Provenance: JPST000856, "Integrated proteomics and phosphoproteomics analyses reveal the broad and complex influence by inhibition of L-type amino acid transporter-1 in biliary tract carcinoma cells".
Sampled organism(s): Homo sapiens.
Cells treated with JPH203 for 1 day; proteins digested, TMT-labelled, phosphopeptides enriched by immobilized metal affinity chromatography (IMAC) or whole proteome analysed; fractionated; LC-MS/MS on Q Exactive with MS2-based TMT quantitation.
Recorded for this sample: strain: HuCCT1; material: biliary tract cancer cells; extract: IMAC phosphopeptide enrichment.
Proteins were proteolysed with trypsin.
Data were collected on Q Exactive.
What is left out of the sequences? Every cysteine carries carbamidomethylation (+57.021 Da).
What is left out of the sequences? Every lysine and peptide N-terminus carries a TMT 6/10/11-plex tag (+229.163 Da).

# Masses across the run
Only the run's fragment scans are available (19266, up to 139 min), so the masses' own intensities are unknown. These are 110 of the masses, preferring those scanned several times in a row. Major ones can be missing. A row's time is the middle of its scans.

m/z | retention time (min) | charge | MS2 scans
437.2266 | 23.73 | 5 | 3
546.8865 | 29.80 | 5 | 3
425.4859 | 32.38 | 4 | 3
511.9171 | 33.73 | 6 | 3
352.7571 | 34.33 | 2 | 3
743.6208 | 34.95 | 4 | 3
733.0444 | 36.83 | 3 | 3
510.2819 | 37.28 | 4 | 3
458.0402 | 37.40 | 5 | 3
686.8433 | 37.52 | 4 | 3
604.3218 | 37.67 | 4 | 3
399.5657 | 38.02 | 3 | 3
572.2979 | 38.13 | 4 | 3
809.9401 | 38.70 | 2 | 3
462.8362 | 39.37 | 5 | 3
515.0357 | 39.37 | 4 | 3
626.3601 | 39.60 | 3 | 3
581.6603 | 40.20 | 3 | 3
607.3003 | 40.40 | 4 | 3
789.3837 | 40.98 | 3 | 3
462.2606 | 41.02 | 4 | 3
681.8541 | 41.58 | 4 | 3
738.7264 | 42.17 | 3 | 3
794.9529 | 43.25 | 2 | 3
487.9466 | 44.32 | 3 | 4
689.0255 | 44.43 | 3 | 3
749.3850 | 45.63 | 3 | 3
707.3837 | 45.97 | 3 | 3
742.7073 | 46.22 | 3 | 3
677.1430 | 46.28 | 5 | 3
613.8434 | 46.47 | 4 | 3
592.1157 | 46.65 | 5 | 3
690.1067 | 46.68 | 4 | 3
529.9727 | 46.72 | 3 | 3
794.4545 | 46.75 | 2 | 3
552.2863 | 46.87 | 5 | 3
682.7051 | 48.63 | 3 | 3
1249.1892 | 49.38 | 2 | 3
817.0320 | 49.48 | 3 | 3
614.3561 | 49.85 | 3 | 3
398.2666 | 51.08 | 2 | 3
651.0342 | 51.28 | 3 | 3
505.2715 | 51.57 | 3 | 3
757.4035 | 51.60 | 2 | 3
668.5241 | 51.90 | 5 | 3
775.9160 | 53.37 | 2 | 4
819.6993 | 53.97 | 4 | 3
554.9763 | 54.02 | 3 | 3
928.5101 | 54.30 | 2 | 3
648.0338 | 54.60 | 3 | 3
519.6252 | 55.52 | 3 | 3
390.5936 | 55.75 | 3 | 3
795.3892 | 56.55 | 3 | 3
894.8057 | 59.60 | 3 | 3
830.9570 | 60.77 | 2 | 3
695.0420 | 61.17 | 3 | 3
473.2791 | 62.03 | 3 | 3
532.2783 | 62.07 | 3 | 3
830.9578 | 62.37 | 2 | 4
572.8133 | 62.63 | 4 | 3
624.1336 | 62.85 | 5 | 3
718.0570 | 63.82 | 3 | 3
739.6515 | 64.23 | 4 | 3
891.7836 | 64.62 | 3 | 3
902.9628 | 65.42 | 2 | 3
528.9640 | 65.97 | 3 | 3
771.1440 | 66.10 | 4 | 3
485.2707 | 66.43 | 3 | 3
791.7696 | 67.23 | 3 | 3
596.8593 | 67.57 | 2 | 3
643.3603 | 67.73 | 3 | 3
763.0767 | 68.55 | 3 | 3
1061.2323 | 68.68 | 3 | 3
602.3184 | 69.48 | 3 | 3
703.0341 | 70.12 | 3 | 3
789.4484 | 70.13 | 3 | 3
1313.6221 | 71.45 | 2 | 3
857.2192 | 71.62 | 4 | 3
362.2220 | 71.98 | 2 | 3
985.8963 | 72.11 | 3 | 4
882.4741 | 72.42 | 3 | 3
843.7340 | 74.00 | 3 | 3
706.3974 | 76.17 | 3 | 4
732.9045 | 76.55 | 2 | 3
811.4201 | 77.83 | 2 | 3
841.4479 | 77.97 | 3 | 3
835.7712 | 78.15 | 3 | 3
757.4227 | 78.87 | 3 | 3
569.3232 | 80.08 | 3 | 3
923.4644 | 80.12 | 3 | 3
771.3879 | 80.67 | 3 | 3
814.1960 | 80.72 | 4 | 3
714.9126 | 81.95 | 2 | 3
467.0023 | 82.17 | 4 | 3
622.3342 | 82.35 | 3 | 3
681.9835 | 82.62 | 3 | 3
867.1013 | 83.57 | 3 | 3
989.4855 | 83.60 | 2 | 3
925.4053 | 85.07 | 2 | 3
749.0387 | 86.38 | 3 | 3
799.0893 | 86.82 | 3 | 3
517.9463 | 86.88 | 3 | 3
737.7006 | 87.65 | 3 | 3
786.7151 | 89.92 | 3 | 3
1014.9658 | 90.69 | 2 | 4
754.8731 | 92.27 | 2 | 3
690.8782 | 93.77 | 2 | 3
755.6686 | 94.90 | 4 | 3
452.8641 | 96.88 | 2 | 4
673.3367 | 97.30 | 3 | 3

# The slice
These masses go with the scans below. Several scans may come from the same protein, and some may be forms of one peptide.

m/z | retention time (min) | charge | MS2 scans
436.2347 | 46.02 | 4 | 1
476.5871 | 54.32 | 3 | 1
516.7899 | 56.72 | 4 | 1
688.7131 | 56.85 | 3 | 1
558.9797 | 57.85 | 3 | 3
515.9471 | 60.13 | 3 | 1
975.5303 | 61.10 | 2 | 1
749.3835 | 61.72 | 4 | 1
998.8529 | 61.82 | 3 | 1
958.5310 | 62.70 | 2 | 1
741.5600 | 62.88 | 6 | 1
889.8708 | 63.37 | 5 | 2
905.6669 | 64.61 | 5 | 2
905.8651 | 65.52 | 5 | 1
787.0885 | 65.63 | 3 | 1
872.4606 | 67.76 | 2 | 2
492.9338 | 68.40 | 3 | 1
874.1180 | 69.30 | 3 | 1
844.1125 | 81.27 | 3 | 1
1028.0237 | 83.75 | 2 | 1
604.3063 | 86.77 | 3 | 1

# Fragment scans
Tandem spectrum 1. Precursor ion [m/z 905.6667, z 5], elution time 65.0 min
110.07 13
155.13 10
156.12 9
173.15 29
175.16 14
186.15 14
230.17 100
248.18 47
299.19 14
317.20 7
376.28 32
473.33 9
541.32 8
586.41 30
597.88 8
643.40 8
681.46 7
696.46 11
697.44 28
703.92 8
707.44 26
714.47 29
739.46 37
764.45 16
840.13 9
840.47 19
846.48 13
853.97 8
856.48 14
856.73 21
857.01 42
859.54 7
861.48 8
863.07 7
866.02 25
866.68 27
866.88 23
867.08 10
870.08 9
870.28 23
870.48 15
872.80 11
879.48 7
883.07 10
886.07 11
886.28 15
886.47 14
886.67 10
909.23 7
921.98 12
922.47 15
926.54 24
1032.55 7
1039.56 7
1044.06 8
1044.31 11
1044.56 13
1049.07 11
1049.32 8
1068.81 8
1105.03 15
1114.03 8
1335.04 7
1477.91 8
Explained peaks: 376.28 [y1 +K]; 586.41 [y3 +PL]; 714.47 [y4 +Q]; 926.54 [y6 +PD]; 1477.91 [y9 +PPK]; 739.46 [y9(2+)]; 707.44 [y13(3+)]; 696.46 [y4-H2O]; 697.44 [y4-NH3]; 541.32 [b3-H3PO4]; 921.98 [b12-H3PO4(2+)]; 886.07 [prec-H3PO4(5+)]; 643.40 [internal-PTSK]; 764.45 [internal-PPKPD]; 110.07 [imm(H)]; 230.17 [whole tag]; 886.28 [prec-H3PO4(5+) isotope]; 886.47 [prec-H3PO4(5+) 2nd isotope]; 886.67 [prec-H3PO4(5+) 3rd isotope]
Putative peptide: S(+79.97)LENETLNKEEDCHS(+79.97)PTSKPPKPDQPLK (0.35); or S(+79.97)LENETLNKEEDCHSPT(+79.97)SKPPKPDQPLK (0.20); or S(+79.97)LENETLNKEEDCHSPTS(+79.97)KPPKPDQPLK (0.20); or SLENET(+79.97)LNKEEDCHS(+79.97)PTSKPPKPDQPLK (0.05)
The fragments leave the site open.
From: Eukaryotic translation initiation factor 4B (EIF4B, P23588), if the peptide is right

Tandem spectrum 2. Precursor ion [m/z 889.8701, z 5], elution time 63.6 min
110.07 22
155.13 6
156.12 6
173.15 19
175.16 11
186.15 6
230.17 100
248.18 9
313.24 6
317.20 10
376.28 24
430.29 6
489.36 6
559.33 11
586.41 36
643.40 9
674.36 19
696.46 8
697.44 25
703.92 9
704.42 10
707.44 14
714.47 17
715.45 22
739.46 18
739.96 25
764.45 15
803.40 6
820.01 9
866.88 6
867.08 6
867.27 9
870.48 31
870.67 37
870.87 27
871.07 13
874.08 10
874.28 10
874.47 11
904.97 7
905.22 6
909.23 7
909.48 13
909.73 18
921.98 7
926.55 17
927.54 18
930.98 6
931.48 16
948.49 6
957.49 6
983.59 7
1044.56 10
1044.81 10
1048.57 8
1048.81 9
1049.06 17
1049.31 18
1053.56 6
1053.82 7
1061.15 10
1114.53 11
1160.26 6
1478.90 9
Explained peaks: 376.28 [y1 +K]; 489.36 [y2 +L]; 586.41 [y3 +P]; 714.47 [y4 +Q]; 926.55 [y6 +PD]; 739.46 [y9(2+) +PPK]; 707.44 [y13(3+)]; 317.20 [b1 +S]; 430.29 [b2 +L]; 559.33 [b3 +E]; 674.36 [b4 +N(+0.98)]; 803.40 [b5 +E]; 696.46 [y4-H2O]; 697.44 [y4-NH3]; 1114.53 [b15-H3PO4(2+)]; 643.40 [internal-PTSK]; 764.45 [internal-PPKPD]; 110.07 [imm(H)]; 230.17 [whole tag]; 739.96 [y9(2+) isotope]
Putative peptide: SLEN(+0.98)ET(+79.97)LNKEEDCHSPTSKPPKPDQPLK (0.90)
From: Eukaryotic translation initiation factor 4B (EIF4B, P23588)

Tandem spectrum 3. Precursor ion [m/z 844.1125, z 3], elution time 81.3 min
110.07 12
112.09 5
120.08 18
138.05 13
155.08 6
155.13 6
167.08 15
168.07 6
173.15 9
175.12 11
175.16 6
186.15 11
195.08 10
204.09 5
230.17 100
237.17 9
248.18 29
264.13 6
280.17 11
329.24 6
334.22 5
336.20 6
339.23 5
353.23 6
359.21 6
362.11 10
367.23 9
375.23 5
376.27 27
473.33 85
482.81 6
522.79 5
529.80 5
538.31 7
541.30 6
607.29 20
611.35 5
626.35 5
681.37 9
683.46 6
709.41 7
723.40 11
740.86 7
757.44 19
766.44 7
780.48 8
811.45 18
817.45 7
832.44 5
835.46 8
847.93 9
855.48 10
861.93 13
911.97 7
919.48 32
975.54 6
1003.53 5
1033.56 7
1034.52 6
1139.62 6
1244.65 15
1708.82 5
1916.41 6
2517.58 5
Explained peaks: nothing assigned
Putative peptide: none found

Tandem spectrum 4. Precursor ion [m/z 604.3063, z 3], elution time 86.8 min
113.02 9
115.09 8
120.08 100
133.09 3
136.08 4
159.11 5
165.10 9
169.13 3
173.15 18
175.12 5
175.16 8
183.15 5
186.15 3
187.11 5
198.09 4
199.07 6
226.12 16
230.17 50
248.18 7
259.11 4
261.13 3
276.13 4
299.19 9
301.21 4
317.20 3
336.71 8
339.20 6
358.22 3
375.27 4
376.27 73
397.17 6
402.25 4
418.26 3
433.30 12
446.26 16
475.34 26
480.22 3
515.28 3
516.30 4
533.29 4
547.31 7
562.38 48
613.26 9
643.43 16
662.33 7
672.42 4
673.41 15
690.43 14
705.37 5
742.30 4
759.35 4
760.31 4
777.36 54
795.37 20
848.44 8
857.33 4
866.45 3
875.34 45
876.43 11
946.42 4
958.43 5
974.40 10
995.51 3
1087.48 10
Explained peaks: 376.27 [y1 +K]; 475.34 [y2 +V]; 562.38 [y3 +S]; 690.43 [y4 +Q]; 397.17 [b1 +S(+79.97)]; 760.31 [b4 +FSE]; 875.34 [b5 +D]; 974.40 [b6 +V]; 672.42 [y4-H2O]; 673.41 [y4-NH3]; 336.71 [y4-H2O(2+)]; 446.26 [b2-H3PO4]; 533.29 [b3-H3PO4]; 613.26 [b3-H2O]; 662.33 [b4-H3PO4]; 742.30 [b4-H2O]; 777.36 [b5-H3PO4]; 857.33 [b5-H2O]; 876.43 [b6-H3PO4]; 946.42 [a6]; 159.11 [internal-SV-CO]; 187.11 [internal-SV]; 276.13 [internal-FQ]; 120.08 [imm(F)]; 230.17 [whole tag]
Putative peptide: S(+79.97)FSEDVFQSVK (0.95)
From: A-kinase anchor protein 11 (AKAP11, Q9UKA4)

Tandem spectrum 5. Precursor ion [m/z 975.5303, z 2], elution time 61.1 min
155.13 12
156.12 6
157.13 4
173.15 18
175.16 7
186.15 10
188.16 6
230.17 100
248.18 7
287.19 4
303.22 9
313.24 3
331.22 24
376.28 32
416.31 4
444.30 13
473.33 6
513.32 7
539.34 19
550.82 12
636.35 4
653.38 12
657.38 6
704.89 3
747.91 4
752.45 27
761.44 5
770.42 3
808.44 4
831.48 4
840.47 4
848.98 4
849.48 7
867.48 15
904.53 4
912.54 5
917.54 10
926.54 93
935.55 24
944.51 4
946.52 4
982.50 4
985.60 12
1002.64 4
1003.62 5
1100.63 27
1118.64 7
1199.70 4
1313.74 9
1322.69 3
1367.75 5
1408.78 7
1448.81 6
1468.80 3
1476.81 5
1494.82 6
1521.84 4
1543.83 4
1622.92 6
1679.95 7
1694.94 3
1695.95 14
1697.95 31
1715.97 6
Explained peaks: 376.28 [y1 +K]; 539.34 [y2 +Y]; 653.38 [y3 +N]; 752.45 [y4 +V]; 867.48 [y5 +D]; 982.50 [y6 +D]; 331.22 [b1 +T]; 444.30 [b2 +L]; 636.35 [y3-NH3]; 1408.78 [y8-H3PO4]; 704.89 [y8-H3PO4(2+)]; 761.44 [y9-H3PO4(2+)]; 513.32 [b3-H3PO4]; 985.60 [b5-H3PO4]; 1100.63 [b6-H3PO4]; 550.82 [b6-H3PO4(2+)]; 1199.70 [b7-H3PO4]; 1313.74 [b8-H3PO4]; 657.38 [b8-H3PO4(2+)]; 1476.81 [b9-H3PO4]; 303.22 [a1]; 416.31 [a2]; 926.54 [prec-H3PO4(2+)]; 230.17 [whole tag]
Putative peptide: TLS(+79.97)KDDVNYK (0.99)
From: Phosphatidylserine synthase 1 (PTDSS1, P48651)

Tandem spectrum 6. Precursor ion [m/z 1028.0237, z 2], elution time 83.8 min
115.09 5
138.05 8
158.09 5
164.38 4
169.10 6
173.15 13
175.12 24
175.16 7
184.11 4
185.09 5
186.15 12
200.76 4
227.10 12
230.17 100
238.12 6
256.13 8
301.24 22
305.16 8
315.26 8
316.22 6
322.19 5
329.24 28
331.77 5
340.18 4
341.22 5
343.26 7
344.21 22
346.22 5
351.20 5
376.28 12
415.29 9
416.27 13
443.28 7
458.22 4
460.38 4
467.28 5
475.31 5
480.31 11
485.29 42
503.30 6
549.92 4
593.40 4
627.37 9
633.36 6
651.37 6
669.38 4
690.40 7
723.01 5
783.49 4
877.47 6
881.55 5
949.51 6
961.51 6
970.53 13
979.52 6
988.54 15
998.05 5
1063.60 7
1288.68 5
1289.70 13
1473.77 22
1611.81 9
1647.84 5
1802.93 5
Explained peaks: 175.12 [y1 +R]; 322.19 [y2 +F]; 690.40 [y6]; 949.51 [y9 +GTT]; 1288.68 [y12 +PEL]; 329.24 [b1 +V]; 416.27 [b2 +S]; 503.30 [b3 +S]; 158.09 [y1-NH3]; 305.16 [y2-NH3]; 485.29 [b3-H2O]; 669.38 [b5-H3PO4]; 301.24 [a1]; 475.31 [a3]; 238.12 [internal-PAS-H2O]; 256.13 [internal-PAS]; 340.18 [internal-PEL]; 230.17 [whole tag]
Putative peptide: VSSPS(+79.97)PELGTTPASIFR (0.90); or VSS(+79.97)PSPELGTTPASIFR (0.05)
The fragments leave the site open.
From: GAS2-like protein 1 (GAS2L1, Q99501)

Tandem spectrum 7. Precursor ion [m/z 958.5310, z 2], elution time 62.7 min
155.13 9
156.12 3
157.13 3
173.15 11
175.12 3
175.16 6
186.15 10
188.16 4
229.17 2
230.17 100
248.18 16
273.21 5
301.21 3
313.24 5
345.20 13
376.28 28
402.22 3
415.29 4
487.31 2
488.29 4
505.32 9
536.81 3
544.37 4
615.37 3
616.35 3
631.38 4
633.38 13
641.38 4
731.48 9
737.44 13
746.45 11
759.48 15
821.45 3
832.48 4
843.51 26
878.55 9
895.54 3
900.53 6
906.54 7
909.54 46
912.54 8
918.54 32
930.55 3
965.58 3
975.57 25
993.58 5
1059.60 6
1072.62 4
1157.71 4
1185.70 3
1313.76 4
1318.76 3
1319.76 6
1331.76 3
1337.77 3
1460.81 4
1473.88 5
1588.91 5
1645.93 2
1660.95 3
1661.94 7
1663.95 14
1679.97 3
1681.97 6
Explained peaks: 376.28 [y1 +K]; 505.32 [y2 +E]; 633.38 [y3 +Q]; 843.51 [y5 +PI]; 345.20 [b1 +D]; 402.22 [b2 +G]; 759.48 [b3 +K]; 906.54 [b4 +F]; 487.31 [y2-H2O]; 488.29 [y2-NH3]; 615.37 [y3-H2O]; 616.35 [y3-NH3]; 912.54 [y6-H3PO4]; 1059.60 [y7-H3PO4]; 1473.88 [y9-H3PO4]; 737.44 [y9-H3PO4(2+)]; 975.57 [b5-H3PO4]; 1072.62 [b6-H3PO4]; 536.81 [b6-H3PO4(2+)]; 1185.70 [b7-H3PO4]; 1313.76 [b8-H3PO4]; 731.48 [a3]; 878.55 [a4]; 909.54 [prec-H3PO4(2+)]; 415.29 [internal-GK]; 230.17 [whole tag]
Putative peptide: DGKFS(+79.97)PIQEK (0.99)
From: Mitotic checkpoint serine/threonine-protein kinase BUB1 (BUB1, O43683)

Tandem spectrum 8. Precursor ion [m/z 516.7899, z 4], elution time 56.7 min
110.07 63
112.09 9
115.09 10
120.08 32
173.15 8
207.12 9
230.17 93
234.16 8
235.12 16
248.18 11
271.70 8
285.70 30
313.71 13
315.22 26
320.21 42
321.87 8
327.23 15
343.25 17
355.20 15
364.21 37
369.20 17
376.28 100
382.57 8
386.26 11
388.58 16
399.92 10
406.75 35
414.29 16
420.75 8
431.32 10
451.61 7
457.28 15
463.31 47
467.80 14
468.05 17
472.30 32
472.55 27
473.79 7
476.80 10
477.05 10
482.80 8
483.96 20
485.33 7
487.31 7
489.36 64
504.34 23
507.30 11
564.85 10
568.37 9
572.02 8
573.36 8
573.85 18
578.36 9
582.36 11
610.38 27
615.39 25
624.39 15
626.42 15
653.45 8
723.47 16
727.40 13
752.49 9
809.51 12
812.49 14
Explained peaks: 376.28 [y1 +K]; 489.36 [y2 +I]; 626.42 [y3 +H]; 313.71 [y3(2+)]; 723.47 [y4 +P]; 343.25 [b1 +L]; 414.29 [b2 +A]; 285.70 [b3(2+) +R]; 369.20 [b4(2+) +S(+79.97)]; 615.39 [y9-H3PO4(2+)]; 320.21 [b4-H3PO4(2+)]; 110.07 [imm(H)]; 112.09 [imm(R-NH3)]; 230.17 [whole tag]
Putative peptide: LARS(+79.97)PARIS(+79.97)PHIK (0.99)
From: AT-rich interactive domain-containing protein 4A (ARID4A, P29374)

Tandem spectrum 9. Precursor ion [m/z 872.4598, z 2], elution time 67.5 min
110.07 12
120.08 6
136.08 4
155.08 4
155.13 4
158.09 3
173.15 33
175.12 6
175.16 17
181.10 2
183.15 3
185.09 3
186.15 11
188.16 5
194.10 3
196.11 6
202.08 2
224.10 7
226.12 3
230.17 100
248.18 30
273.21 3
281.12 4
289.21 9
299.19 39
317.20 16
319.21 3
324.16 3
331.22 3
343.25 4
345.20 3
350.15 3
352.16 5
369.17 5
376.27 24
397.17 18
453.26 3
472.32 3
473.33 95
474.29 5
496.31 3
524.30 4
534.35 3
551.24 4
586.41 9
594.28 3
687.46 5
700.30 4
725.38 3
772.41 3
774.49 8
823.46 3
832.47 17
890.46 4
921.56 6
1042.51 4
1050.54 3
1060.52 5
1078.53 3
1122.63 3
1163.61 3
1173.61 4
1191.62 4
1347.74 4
Explained peaks: 376.27 [y1 +K]; 473.33 [y2 +P]; 586.41 [y3 +L]; 687.46 [y4 +T]; 774.49 [y5 +S]; 921.56 [y6 +F]; 1122.63 [y8 +SN]; 1347.74 [y11 +PGA]; 397.17 [b1 +S(+79.97)]; 551.24 [b3 +PG]; 453.26 [b3-H3PO4]; 524.30 [b4-H3PO4]; 725.38 [b6-H3PO4]; 1060.52 [b9-H3PO4]; 1173.61 [b10-H3PO4]; 369.17 [a1]; 823.46 [prec-H3PO4(2+)]; 226.12 [internal-PGA]; 120.08 [imm(F)]; 230.17 [whole tag]
Putative peptide: S(+79.97)PGASNFSTLPK (0.99)
From: Ubiquitin carboxyl-terminal hydrolase 15 (USP15, Q9Y4E8)

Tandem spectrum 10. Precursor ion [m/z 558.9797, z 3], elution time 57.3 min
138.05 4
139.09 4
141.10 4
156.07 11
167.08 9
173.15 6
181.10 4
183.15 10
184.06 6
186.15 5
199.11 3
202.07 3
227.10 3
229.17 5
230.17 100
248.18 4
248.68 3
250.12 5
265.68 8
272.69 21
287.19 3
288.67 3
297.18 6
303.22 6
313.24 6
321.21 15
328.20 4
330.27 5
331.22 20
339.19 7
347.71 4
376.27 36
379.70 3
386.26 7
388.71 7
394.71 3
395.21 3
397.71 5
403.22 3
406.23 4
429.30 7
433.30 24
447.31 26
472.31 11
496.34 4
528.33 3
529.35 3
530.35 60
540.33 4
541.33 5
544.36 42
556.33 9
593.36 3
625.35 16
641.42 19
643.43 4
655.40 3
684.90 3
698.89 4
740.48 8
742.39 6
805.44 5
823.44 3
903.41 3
Explained peaks: 376.27 [y1 +K]; 447.31 [y2 +A]; 544.36 [y3 +P]; 272.69 [y3(2+)]; 641.42 [y4 +P]; 321.21 [y4(2+)]; 331.22 [b1 +T]; 556.33 [b3 +PQ]; 429.30 [y2-H2O]; 625.35 [b4-H3PO4]; 823.44 [b6-H3PO4]; 903.41 [b6-H2O]; 303.22 [a1]; 528.33 [a3]; 230.17 [whole tag]
Putative peptide: TPQS(+79.97)PTLPPAK (0.98)
From: Coxsackievirus and adenovirus receptor (CXADR, P78310)

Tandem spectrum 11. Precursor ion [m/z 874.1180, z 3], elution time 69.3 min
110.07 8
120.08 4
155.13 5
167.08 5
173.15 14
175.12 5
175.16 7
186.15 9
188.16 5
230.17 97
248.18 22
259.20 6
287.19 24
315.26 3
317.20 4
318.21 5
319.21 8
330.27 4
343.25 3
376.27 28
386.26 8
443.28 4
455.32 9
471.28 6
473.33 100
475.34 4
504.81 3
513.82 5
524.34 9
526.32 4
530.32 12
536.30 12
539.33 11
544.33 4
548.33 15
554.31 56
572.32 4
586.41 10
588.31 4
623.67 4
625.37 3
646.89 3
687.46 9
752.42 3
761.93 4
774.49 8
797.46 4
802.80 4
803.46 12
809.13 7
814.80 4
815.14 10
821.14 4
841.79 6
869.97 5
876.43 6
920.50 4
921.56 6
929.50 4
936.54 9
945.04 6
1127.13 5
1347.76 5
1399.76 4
Compared with scan 9, this peptide measures about 876.43 Da heavier. Shared peaks include that scan's y1, y2, y3, y4, y5 and y6.
Explained peaks: 376.27 [y1 +K]; 473.33 [y2 +P]; 586.41 [y3 +L]; 687.46 [y4 +T]; 774.49 [y5 +S]; 921.56 [y6 +F]; 287.19 [b1 +G]; 471.28 [b3 +PS]; 572.32 [b4 +T]; 513.82 [b6(2+) +PK]; 455.32 [y2-H2O]; 554.31 [b4-H2O]; 504.81 [b6-H2O(2+)]; 548.33 [b7-H3PO4(2+)]; 588.31 [b7-H2O(2+)]; 625.37 [b9-H3PO4(2+)]; 259.20 [a1]; 443.28 [a3]; 544.33 [a4]; 120.08 [imm(F)]; 230.17 [whole tag]
Putative peptide: GPSTPKS(+79.97)PGAS(+79.97)NFSTLPK (0.95)
From: Ubiquitin carboxyl-terminal hydrolase 15 (USP15, Q9Y4E8)

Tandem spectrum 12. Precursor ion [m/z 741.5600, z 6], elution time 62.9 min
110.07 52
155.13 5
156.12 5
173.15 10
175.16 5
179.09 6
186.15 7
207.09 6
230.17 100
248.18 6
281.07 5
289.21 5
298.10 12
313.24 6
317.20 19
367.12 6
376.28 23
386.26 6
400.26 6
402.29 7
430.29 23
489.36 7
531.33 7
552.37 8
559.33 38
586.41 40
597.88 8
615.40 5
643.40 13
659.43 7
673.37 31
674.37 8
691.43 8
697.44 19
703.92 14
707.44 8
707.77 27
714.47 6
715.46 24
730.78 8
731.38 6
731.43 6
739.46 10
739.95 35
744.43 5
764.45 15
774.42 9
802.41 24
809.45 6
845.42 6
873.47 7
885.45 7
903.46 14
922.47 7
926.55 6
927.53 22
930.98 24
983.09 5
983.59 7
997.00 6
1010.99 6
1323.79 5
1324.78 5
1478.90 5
Compared with scan 2, this peptide measures about 1.00 Da lighter. The peaks in common include that scan's b3, y1, y2, y3, y4, y6, y9(2+) and y13(3+). Shifted by that mass: scan 2's b4 to 673.37, b5 to 802.41.
Explained peaks: 376.28 [y1 +K]; 489.36 [y2 +L]; 586.41 [y3 +P]; 714.47 [y4 +Q]; 926.55 [y6 +PD]; 739.46 [y9(2+) +PPK]; 707.44 [y13(3+)]; 317.20 [b1 +S]; 430.29 [b2 +L]; 559.33 [b3 +E]; 673.37 [b4 +N]; 802.41 [b5 +E]; 903.46 [b6 +T]; 744.43 [b9(2+) +LNK]; 873.47 [b11(2+) +EE]; 930.98 [b12(2+) +D]; 1010.99 [b13(2+) +C]; 697.44 [y4-NH3]; 885.45 [b6-H2O]; 922.47 [b12-NH3(2+)]; 289.21 [a1]; 402.29 [a2]; 531.33 [a3]; 774.42 [a5]; 298.10 [internal-CH]; 552.37 [internal-KPP]; 643.40 [internal-PTSK]; 731.38 [internal-KEED]; 764.45 [internal-PPKPD]; 110.07 [imm(H)]; 230.17 [whole tag]
Putative peptide: SLENETLNKEEDCHS(+79.97)PTSKPPKPDQPLK (0.75); or SLENETLNKEEDCHSPTS(+79.97)KPPKPDQPLK (0.15); or SLENETLNKEEDCHSPT(+79.97)SKPPKPDQPLK (0.10)
The fragments leave the site open.
From: Eukaryotic translation initiation factor 4B (EIF4B, P23588)

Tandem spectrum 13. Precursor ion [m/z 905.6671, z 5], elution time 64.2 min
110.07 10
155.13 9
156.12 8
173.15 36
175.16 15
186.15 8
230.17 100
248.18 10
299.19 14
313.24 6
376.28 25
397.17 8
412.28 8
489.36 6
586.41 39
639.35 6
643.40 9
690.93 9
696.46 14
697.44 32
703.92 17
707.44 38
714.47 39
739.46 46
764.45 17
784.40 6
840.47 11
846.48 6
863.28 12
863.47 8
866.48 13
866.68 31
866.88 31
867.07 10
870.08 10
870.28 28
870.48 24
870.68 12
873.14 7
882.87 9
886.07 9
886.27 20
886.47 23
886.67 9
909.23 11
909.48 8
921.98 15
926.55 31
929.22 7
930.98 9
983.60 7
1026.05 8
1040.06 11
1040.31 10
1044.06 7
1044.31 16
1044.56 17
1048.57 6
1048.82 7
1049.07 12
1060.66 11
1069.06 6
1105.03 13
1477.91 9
Relative to scan 2, this peptide measures about 78.99 Da heavier. The peaks in common include that scan's y1, y2, y3, y4, y6, y9(2+) and y13(3+).
Explained peaks: 376.28 [y1 +K]; 489.36 [y2 +L]; 586.41 [y3 +P]; 714.47 [y4 +Q]; 926.55 [y6 +PD]; 690.93 [y8(2+) +PK]; 1477.91 [y9 +P]; 739.46 [y9(2+)]; 1060.66 [y13(2+)]; 707.44 [y13(3+)]; 397.17 [b1 +S(+79.97)]; 784.40 [b9(2+)]; 1048.82 [b20(3+)]; 696.46 [y4-H2O]; 697.44 [y4-NH3]; 412.28 [b2-H3PO4]; 921.98 [b12-H3PO4(2+)]; 886.07 [prec-H3PO4(5+)]; 643.40 [internal-PTSK]; 764.45 [internal-PPKPD]; 110.07 [imm(H)]; 230.17 [whole tag]; 886.27 [prec-H3PO4(5+) isotope]; 886.47 [prec-H3PO4(5+) 2nd isotope]; 886.67 [prec-H3PO4(5+) 3rd isotope]
Putative peptide: S(+79.97)LENETLNKEEDCHS(+79.97)PTSKPPKPDQPLK (0.60); or S(+79.97)LENET(+79.97)LNKEEDCHSPTSKPPKPDQPLK (0.25)
The fragments leave the site open.
From: Eukaryotic translation initiation factor 4B (EIF4B, P23588)

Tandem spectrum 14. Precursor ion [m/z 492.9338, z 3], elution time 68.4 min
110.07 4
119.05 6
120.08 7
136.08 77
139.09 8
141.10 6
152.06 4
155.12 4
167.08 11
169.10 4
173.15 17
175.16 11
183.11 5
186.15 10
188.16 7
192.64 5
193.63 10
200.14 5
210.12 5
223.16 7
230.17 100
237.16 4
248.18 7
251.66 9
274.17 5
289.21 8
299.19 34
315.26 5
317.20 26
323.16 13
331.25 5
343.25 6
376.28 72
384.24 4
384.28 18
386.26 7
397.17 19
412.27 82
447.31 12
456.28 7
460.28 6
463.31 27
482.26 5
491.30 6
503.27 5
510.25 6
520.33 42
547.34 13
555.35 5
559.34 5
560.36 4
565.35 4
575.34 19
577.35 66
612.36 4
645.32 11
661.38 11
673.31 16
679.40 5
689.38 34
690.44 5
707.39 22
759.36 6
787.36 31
Explained peaks: 376.28 [y1 +K]; 463.31 [y2 +S]; 520.33 [y3 +G]; 577.35 [y4 +G]; 690.44 [y5 +L]; 397.17 [b1 +S(+79.97)]; 510.25 [b2 +L]; 673.31 [b3 +Y]; 787.36 [b4 +N]; 251.66 [y3-H2O(2+)]; 559.34 [y4-H2O]; 412.27 [b2-H3PO4]; 575.34 [b3-H3PO4]; 689.38 [b4-H3PO4]; 482.26 [a2]; 645.32 [a3]; 759.36 [a4]; 136.08 [imm(Y)]; 230.17 [whole tag]
Putative peptide: S(+79.97)LYNLGGSK (0.99)
From: Keratin, type II cytoskeletal 5 (KRT5, P13647) (or a close relative), a common contaminant

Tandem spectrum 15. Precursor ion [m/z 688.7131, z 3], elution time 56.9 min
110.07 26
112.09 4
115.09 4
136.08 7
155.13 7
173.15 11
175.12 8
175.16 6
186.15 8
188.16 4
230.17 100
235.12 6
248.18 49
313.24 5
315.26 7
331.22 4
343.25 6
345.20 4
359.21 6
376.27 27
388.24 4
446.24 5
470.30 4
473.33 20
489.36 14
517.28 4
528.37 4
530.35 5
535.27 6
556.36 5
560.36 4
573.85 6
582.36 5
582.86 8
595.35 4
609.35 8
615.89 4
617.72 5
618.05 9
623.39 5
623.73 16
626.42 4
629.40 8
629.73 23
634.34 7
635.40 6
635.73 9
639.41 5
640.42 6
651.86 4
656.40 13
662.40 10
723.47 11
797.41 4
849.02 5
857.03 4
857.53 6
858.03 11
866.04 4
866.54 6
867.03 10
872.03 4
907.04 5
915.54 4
Same neutral mass as scan 8, at another charge and at about the same time. Recurring here: that scan's b1, y1, y2, y3 and y4.
Explained peaks: 376.27 [y1 +K]; 489.36 [y2 +I]; 626.42 [y3 +H]; 723.47 [y4 +P]; 343.25 [b1 +L]; 639.41 [b4-H3PO4]; 315.26 [a1]; 110.07 [imm(H)]; 112.09 [imm(R-NH3)]; 230.17 [whole tag]
Putative peptide: LARS(+79.97)PARIS(+79.97)PHIK (0.99)
From: AT-rich interactive domain-containing protein 4A (ARID4A, P29374)

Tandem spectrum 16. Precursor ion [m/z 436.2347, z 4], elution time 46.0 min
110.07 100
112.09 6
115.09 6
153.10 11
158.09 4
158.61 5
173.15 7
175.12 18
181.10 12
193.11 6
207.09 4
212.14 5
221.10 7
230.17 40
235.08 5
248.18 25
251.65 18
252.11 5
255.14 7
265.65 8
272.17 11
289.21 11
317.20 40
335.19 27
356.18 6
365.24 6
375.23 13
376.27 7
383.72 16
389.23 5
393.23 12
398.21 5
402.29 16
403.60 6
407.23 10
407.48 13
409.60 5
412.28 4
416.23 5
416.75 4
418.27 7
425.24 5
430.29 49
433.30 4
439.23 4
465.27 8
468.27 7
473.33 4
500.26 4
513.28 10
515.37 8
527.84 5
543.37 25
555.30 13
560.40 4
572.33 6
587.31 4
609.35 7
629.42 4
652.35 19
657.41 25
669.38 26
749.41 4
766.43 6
Explained peaks: 175.12 [y1 +R]; 272.17 [y2 +P]; 572.33 [y5 +SGR]; 669.38 [y6 +P]; 335.19 [y6(2+)]; 766.43 [y7 +P]; 383.72 [y7(2+)]; 317.20 [b1 +S]; 430.29 [b2 +L]; 543.37 [b3 +L]; 657.41 [b4 +N]; 158.09 [y1-NH3]; 255.14 [y2-NH3]; 468.27 [y4-NH3]; 555.30 [y5-NH3]; 652.35 [y6-NH3]; 749.41 [y7-NH3]; 425.24 [y8-H3PO4(2+)]; 412.28 [b2-H2O]; 389.23 [b5-NH3(2+)]; 289.21 [a1]; 402.29 [a2]; 515.37 [a3]; 629.42 [a4]; 252.11 [internal-NH]; 398.21 [internal-PSGR]; 110.07 [imm(H)]; 112.09 [imm(R-NH3)]; 230.17 [whole tag]
Putative peptide: SLLNHT(+79.97)PPSGRPR with an M+1 precursor (0.99)
From: Serine/threonine-protein kinase tousled-like 1 (TLK1, Q9UKI8)

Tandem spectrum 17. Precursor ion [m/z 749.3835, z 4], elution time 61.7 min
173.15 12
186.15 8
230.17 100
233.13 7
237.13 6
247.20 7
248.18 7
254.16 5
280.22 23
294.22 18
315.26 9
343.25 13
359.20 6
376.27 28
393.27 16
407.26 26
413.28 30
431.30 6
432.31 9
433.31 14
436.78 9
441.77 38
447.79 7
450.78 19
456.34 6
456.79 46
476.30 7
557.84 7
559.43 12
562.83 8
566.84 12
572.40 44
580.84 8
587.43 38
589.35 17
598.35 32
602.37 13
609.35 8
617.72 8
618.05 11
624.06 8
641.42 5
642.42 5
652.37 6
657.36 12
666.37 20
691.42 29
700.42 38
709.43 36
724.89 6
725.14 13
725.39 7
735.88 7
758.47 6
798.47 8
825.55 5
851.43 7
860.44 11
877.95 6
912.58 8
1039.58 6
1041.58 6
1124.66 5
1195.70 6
Explained peaks: 376.27 [y1 +K]; 572.40 [y3 +PV]; 825.55 [y5 +PR]; 413.28 [y5(2+)]; 912.58 [y6 +S]; 456.79 [y6(2+)]; 1124.66 [y8 +PD]; 562.83 [y8(2+)]; 1195.70 [y9 +A]; 598.35 [y9(2+)]; 735.88 [y11(2+) +CD]; 877.95 [y14(2+) +GNL]; 587.43 [b1 +K]; 294.22 [b1(2+)]; 407.26 [b3(2+) +PE]; 447.79 [y6-H2O(2+)]; 589.35 [y9-H2O(2+)]; 441.77 [b4-H3PO4(2+)]; 657.36 [b8-H3PO4(2+)]; 851.43 [b11-H3PO4(2+)]; 559.43 [a1]; 724.89 [prec-H3PO4(4+)]; 254.16 [internal-PR]; 230.17 [whole tag]; 725.14 [prec-H3PO4(4+) isotope]; 725.39 [prec-H3PO4(4+) 2nd isotope]
Putative peptide: KPES(+79.97)PYGNLCDAPDSPRPVK (0.98)
From: A-kinase anchor protein 11 (AKAP11, Q9UKA4)

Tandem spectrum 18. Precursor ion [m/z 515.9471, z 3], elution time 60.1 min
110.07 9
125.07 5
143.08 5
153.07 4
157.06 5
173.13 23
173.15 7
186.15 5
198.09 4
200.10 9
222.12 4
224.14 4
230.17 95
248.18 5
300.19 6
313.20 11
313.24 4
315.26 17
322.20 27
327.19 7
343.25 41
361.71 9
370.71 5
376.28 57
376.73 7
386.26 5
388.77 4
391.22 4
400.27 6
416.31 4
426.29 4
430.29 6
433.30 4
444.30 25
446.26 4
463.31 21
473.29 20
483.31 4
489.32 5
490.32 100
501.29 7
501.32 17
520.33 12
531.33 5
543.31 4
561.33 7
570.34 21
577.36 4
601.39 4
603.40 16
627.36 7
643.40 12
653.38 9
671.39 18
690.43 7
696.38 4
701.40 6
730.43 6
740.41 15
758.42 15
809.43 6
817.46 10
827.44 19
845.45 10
Explained peaks: 376.28 [y1 +K]; 490.32 [y2 +N]; 603.40 [y3 +L]; 690.43 [y4 +S]; 343.25 [b1 +L]; 444.30 [b2 +T]; 501.32 [b3 +G]; 473.29 [y2-NH3]; 426.29 [b2-H2O]; 483.31 [b3-H2O]; 570.34 [b4-H3PO4]; 671.39 [b5-H3PO4]; 758.42 [b6-H3PO4]; 845.45 [b7-H3PO4]; 315.26 [a1]; 416.31 [a2]; 230.17 [whole tag]
Putative peptide: LTGS(+79.97)TSSLNK (0.70); or LTGST(+79.97)SSLNK (0.15); or LTGSTS(+79.97)SLNK (0.10)
The fragments leave the site open.
From: Isoform 2 of Exocyst complex component 1 (EXOC1, Q9NV70-2) (or a close relative)

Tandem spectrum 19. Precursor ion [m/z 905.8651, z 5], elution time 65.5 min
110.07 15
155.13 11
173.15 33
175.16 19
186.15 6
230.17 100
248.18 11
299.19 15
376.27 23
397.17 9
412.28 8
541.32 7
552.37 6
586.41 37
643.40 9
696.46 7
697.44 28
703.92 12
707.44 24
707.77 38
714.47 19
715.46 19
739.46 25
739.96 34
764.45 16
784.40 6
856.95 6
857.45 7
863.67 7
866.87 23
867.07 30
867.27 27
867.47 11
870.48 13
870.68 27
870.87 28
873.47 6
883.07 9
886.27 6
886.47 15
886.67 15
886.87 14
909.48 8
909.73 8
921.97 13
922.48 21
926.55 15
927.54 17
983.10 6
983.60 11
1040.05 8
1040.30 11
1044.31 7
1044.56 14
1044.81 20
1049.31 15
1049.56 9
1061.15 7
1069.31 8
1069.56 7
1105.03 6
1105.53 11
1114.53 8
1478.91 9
Explained peaks: 376.27 [y1 +K]; 586.41 [y3 +PL]; 714.47 [y4 +Q]; 926.55 [y6 +PD]; 739.46 [y9(2+) +PPK]; 707.44 [y13(3+)]; 397.17 [b1 +S(+79.97)]; 784.40 [b9(2+)]; 696.46 [y4-H2O]; 697.44 [y4-NH3]; 412.28 [b2-H3PO4]; 541.32 [b3-H3PO4]; 921.97 [b12-H3PO4(2+)]; 552.37 [internal-KPP]; 643.40 [internal-PTSK]; 764.45 [internal-PPKPD]; 110.07 [imm(H)]; 230.17 [whole tag]; 707.77 [y13(3+) isotope]; 739.96 [y9(2+) isotope]; 922.48 [b12-H3PO4(2+) isotope]
Putative peptide: S(+79.97)LENETLNKEEDCHS(+79.97)PTSKPPKPDQPLK with an M+1 precursor (0.55); or S(+79.97)LENET(+79.97)LNKEEDCHSPTSKPPKPDQPLK with an M+1 precursor (0.15); or S(+79.97)LENETLNKEEDCHSPTS(+79.97)KPPKPDQPLK with an M+1 precursor (0.10); or S(+79.97)LENETLNKEEDCHSPT(+79.97)SKPPKPDQPLK with an M+1 precursor (0.10)
The fragments leave the site open.
From: Eukaryotic translation initiation factor 4B (EIF4B, P23588)

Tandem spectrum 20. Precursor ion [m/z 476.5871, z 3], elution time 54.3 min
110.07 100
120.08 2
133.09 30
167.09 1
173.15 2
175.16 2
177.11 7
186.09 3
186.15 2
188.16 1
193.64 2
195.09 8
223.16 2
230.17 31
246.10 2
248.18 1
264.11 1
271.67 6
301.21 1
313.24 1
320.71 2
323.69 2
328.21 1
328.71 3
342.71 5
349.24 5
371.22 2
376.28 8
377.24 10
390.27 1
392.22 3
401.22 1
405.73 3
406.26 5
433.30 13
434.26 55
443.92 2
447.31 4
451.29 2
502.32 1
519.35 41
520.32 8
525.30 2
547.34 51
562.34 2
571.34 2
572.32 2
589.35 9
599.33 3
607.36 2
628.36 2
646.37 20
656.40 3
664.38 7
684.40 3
Explained peaks: 376.28 [y1 +K]; 433.30 [y2 +G]; 377.24 [b1 +F]; 434.26 [b2 +G]; 547.34 [b3 +L]; 684.40 [b4 +H]; 342.71 [b4(2+)]; 371.22 [b5(2+) +G]; 502.32 [y3-H2O]; 589.35 [y4-H3PO4]; 646.37 [y5-H3PO4]; 323.69 [y5-H3PO4(2+)]; 392.22 [y6-H3PO4(2+)]; 405.73 [b6-H3PO4(2+)]; 349.24 [a1]; 406.26 [a2]; 519.35 [a3]; 656.40 [a4]; 443.92 [prec-H3PO4(3+)]; 167.09 [internal-HG-CO]; 195.09 [internal-HG]; 110.07 [imm(H)]; 120.08 [imm(F)]; 230.17 [whole tag]
Putative peptide: FGLHGS(+79.97)SGK (0.98)
From: Isoform 2 of Exocyst complex component 1 (EXOC1, Q9NV70-2)

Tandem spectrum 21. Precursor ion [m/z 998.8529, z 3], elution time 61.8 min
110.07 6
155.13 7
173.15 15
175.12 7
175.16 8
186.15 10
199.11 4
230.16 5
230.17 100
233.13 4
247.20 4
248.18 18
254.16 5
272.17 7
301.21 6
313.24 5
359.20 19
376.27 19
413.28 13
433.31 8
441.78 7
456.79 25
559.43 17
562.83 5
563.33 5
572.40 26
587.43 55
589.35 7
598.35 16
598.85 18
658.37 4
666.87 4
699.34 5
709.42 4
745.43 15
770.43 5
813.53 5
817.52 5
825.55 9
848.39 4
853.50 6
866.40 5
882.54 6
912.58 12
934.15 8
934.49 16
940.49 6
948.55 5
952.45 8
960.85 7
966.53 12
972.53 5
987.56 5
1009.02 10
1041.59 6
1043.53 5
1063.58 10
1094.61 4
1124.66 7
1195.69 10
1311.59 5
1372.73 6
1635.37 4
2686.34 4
The same neutral mass as scan 17, at another charge and at about the same time. Recurring here: that scan's y5, y5(2+), y6, y6(2+), y8, y8(2+), y9 and y9(2+).
Explained peaks: 376.27 [y1 +K]; 572.40 [y3 +PV]; 825.55 [y5 +PR]; 413.28 [y5(2+)]; 912.58 [y6 +S]; 456.79 [y6(2+)]; 1124.66 [y8 +PD]; 562.83 [y8(2+)]; 1195.69 [y9 +A]; 598.35 [y9(2+)]; 587.43 [b1 +K]; 813.53 [b3 +PE]; 589.35 [y9-H2O(2+)]; 882.54 [b4-H3PO4]; 441.78 [b4-H3PO4(2+)]; 559.43 [a1]; 230.17 [whole tag]; 563.33 [y8(2+) isotope]; 598.85 [y9(2+) isotope]
Putative peptide: KPES(+79.97)PYGNLCDAPDSPRPVK (0.90)
From: A-kinase anchor protein 11 (AKAP11, Q9UKA4)

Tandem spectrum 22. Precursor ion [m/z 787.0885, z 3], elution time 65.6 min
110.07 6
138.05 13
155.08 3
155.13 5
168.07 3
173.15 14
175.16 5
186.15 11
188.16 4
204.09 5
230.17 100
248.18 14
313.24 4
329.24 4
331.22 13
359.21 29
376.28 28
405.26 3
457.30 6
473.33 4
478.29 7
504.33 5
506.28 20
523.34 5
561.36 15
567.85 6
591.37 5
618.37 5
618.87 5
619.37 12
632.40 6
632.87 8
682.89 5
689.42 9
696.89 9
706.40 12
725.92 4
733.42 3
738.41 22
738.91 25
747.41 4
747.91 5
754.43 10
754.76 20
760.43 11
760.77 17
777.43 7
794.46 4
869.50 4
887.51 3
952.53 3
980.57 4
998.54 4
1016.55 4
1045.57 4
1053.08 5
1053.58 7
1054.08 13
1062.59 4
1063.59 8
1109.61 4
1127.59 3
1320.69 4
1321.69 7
Explained peaks: 376.28 [y1 +K]; 504.33 [y2 +Q]; 561.36 [y3 +G]; 632.40 [y4 +A]; 689.42 [y5 +G]; 359.21 [b1 +E]; 506.28 [b2 +F]; 619.37 [b3 +L]; 706.40 [b4 +S]; 777.43 [b5 +A]; 567.85 [b6(2+) +K]; 696.89 [b8(2+) +EE]; 869.50 [y7-H3PO4]; 998.54 [y8-H3PO4]; 1127.59 [y9-H3PO4]; 738.41 [b9-H3PO4(2+)]; 331.22 [a1]; 478.29 [a2]; 591.37 [a3]; 754.43 [prec-H3PO4(3+)]; 230.17 [whole tag]; 738.91 [b9-H3PO4(2+) isotope]; 754.76 [prec-H3PO4(3+) isotope]
Putative peptide: EFLSAKEET(+79.97)PGAGQK (0.99)
From: Equilibrative nucleobase transporter 1 (SLC43A3, Q8NBI5)

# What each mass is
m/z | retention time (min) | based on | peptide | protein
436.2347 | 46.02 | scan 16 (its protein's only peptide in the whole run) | SLLNHT(+79.97)PPSGRPR with an M+1 precursor | TLK1 (rests on one peptide)
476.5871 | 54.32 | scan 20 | FGLHGS(+79.97)SGK | EXOC1
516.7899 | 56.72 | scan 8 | LARS(+79.97)PARIS(+79.97)PHIK | ARID4A
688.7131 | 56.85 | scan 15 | LARS(+79.97)PARIS(+79.97)PHIK | ARID4A
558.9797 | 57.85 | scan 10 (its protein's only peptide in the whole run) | TPQS(+79.97)PTLPPAK | CXADR (rests on one peptide)
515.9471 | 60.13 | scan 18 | LTGS(+79.97)TSSLNK (site uncertain) | EXOC1 (or a close relative)
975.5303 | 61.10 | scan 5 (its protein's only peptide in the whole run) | TLS(+79.97)KDDVNYK | PTDSS1 (rests on one peptide)
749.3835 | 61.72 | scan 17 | KPES(+79.97)PYGNLCDAPDSPRPVK | AKAP11
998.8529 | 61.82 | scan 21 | KPES(+79.97)PYGNLCDAPDSPRPVK | AKAP11
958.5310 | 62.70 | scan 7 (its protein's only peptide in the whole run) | DGKFS(+79.97)PIQEK | BUB1 (rests on one peptide)
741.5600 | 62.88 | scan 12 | SLENETLNKEEDCHS(+79.97)PTSKPPKPDQPLK (site uncertain) | EIF4B
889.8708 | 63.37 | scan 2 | SLEN(+0.98)ET(+79.97)LNKEEDCHSPTSKPPKPDQPLK | EIF4B
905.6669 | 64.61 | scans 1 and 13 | S(+79.97)LENETLNKEEDCHS(+79.97)PTSKPPKPDQPLK (site uncertain) | EIF4B
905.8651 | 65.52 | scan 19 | S(+79.97)LENETLNKEEDCHS(+79.97)PTSKPPKPDQPLK with an M+1 precursor (site uncertain) | EIF4B
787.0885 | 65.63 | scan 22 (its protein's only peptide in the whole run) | EFLSAKEET(+79.97)PGAGQK | SLC43A3 (rests on one peptide)
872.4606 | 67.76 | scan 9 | S(+79.97)PGASNFSTLPK | USP15
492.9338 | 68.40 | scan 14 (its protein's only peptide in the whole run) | S(+79.97)LYNLGGSK | KRT5 (or a close relative), a contaminant (rests on one peptide)
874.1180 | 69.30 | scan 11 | GPSTPKS(+79.97)PGAS(+79.97)NFSTLPK | USP15
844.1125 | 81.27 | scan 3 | unlabelled | -
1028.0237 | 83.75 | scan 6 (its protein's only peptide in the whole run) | VSSPS(+79.97)PELGTTPASIFR (site uncertain) | GAS2L1 (rests on one peptide)
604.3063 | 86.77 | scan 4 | S(+79.97)FSEDVFQSVK | AKAP11

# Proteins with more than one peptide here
- Scans 4, 17 and 21: 2 peptides of A-kinase anchor protein 11 (AKAP11, Q9UKA4). These scans cover residues 18-28 and 419-438 of its 1901 residues.
- Scans 9 and 11: 2 peptides of Ubiquitin carboxyl-terminal hydrolase 15 (USP15, Q9Y4E8). These scans cover residues 223-240 of its 981 residues.
- Scans 18 and 20: 2 peptides of Isoform 2 of Exocyst complex component 1 (EXOC1, Q9NV70-2). These scans cover residues 443-461 of its 879 residues. 1 of the peptides could also come from a close relative.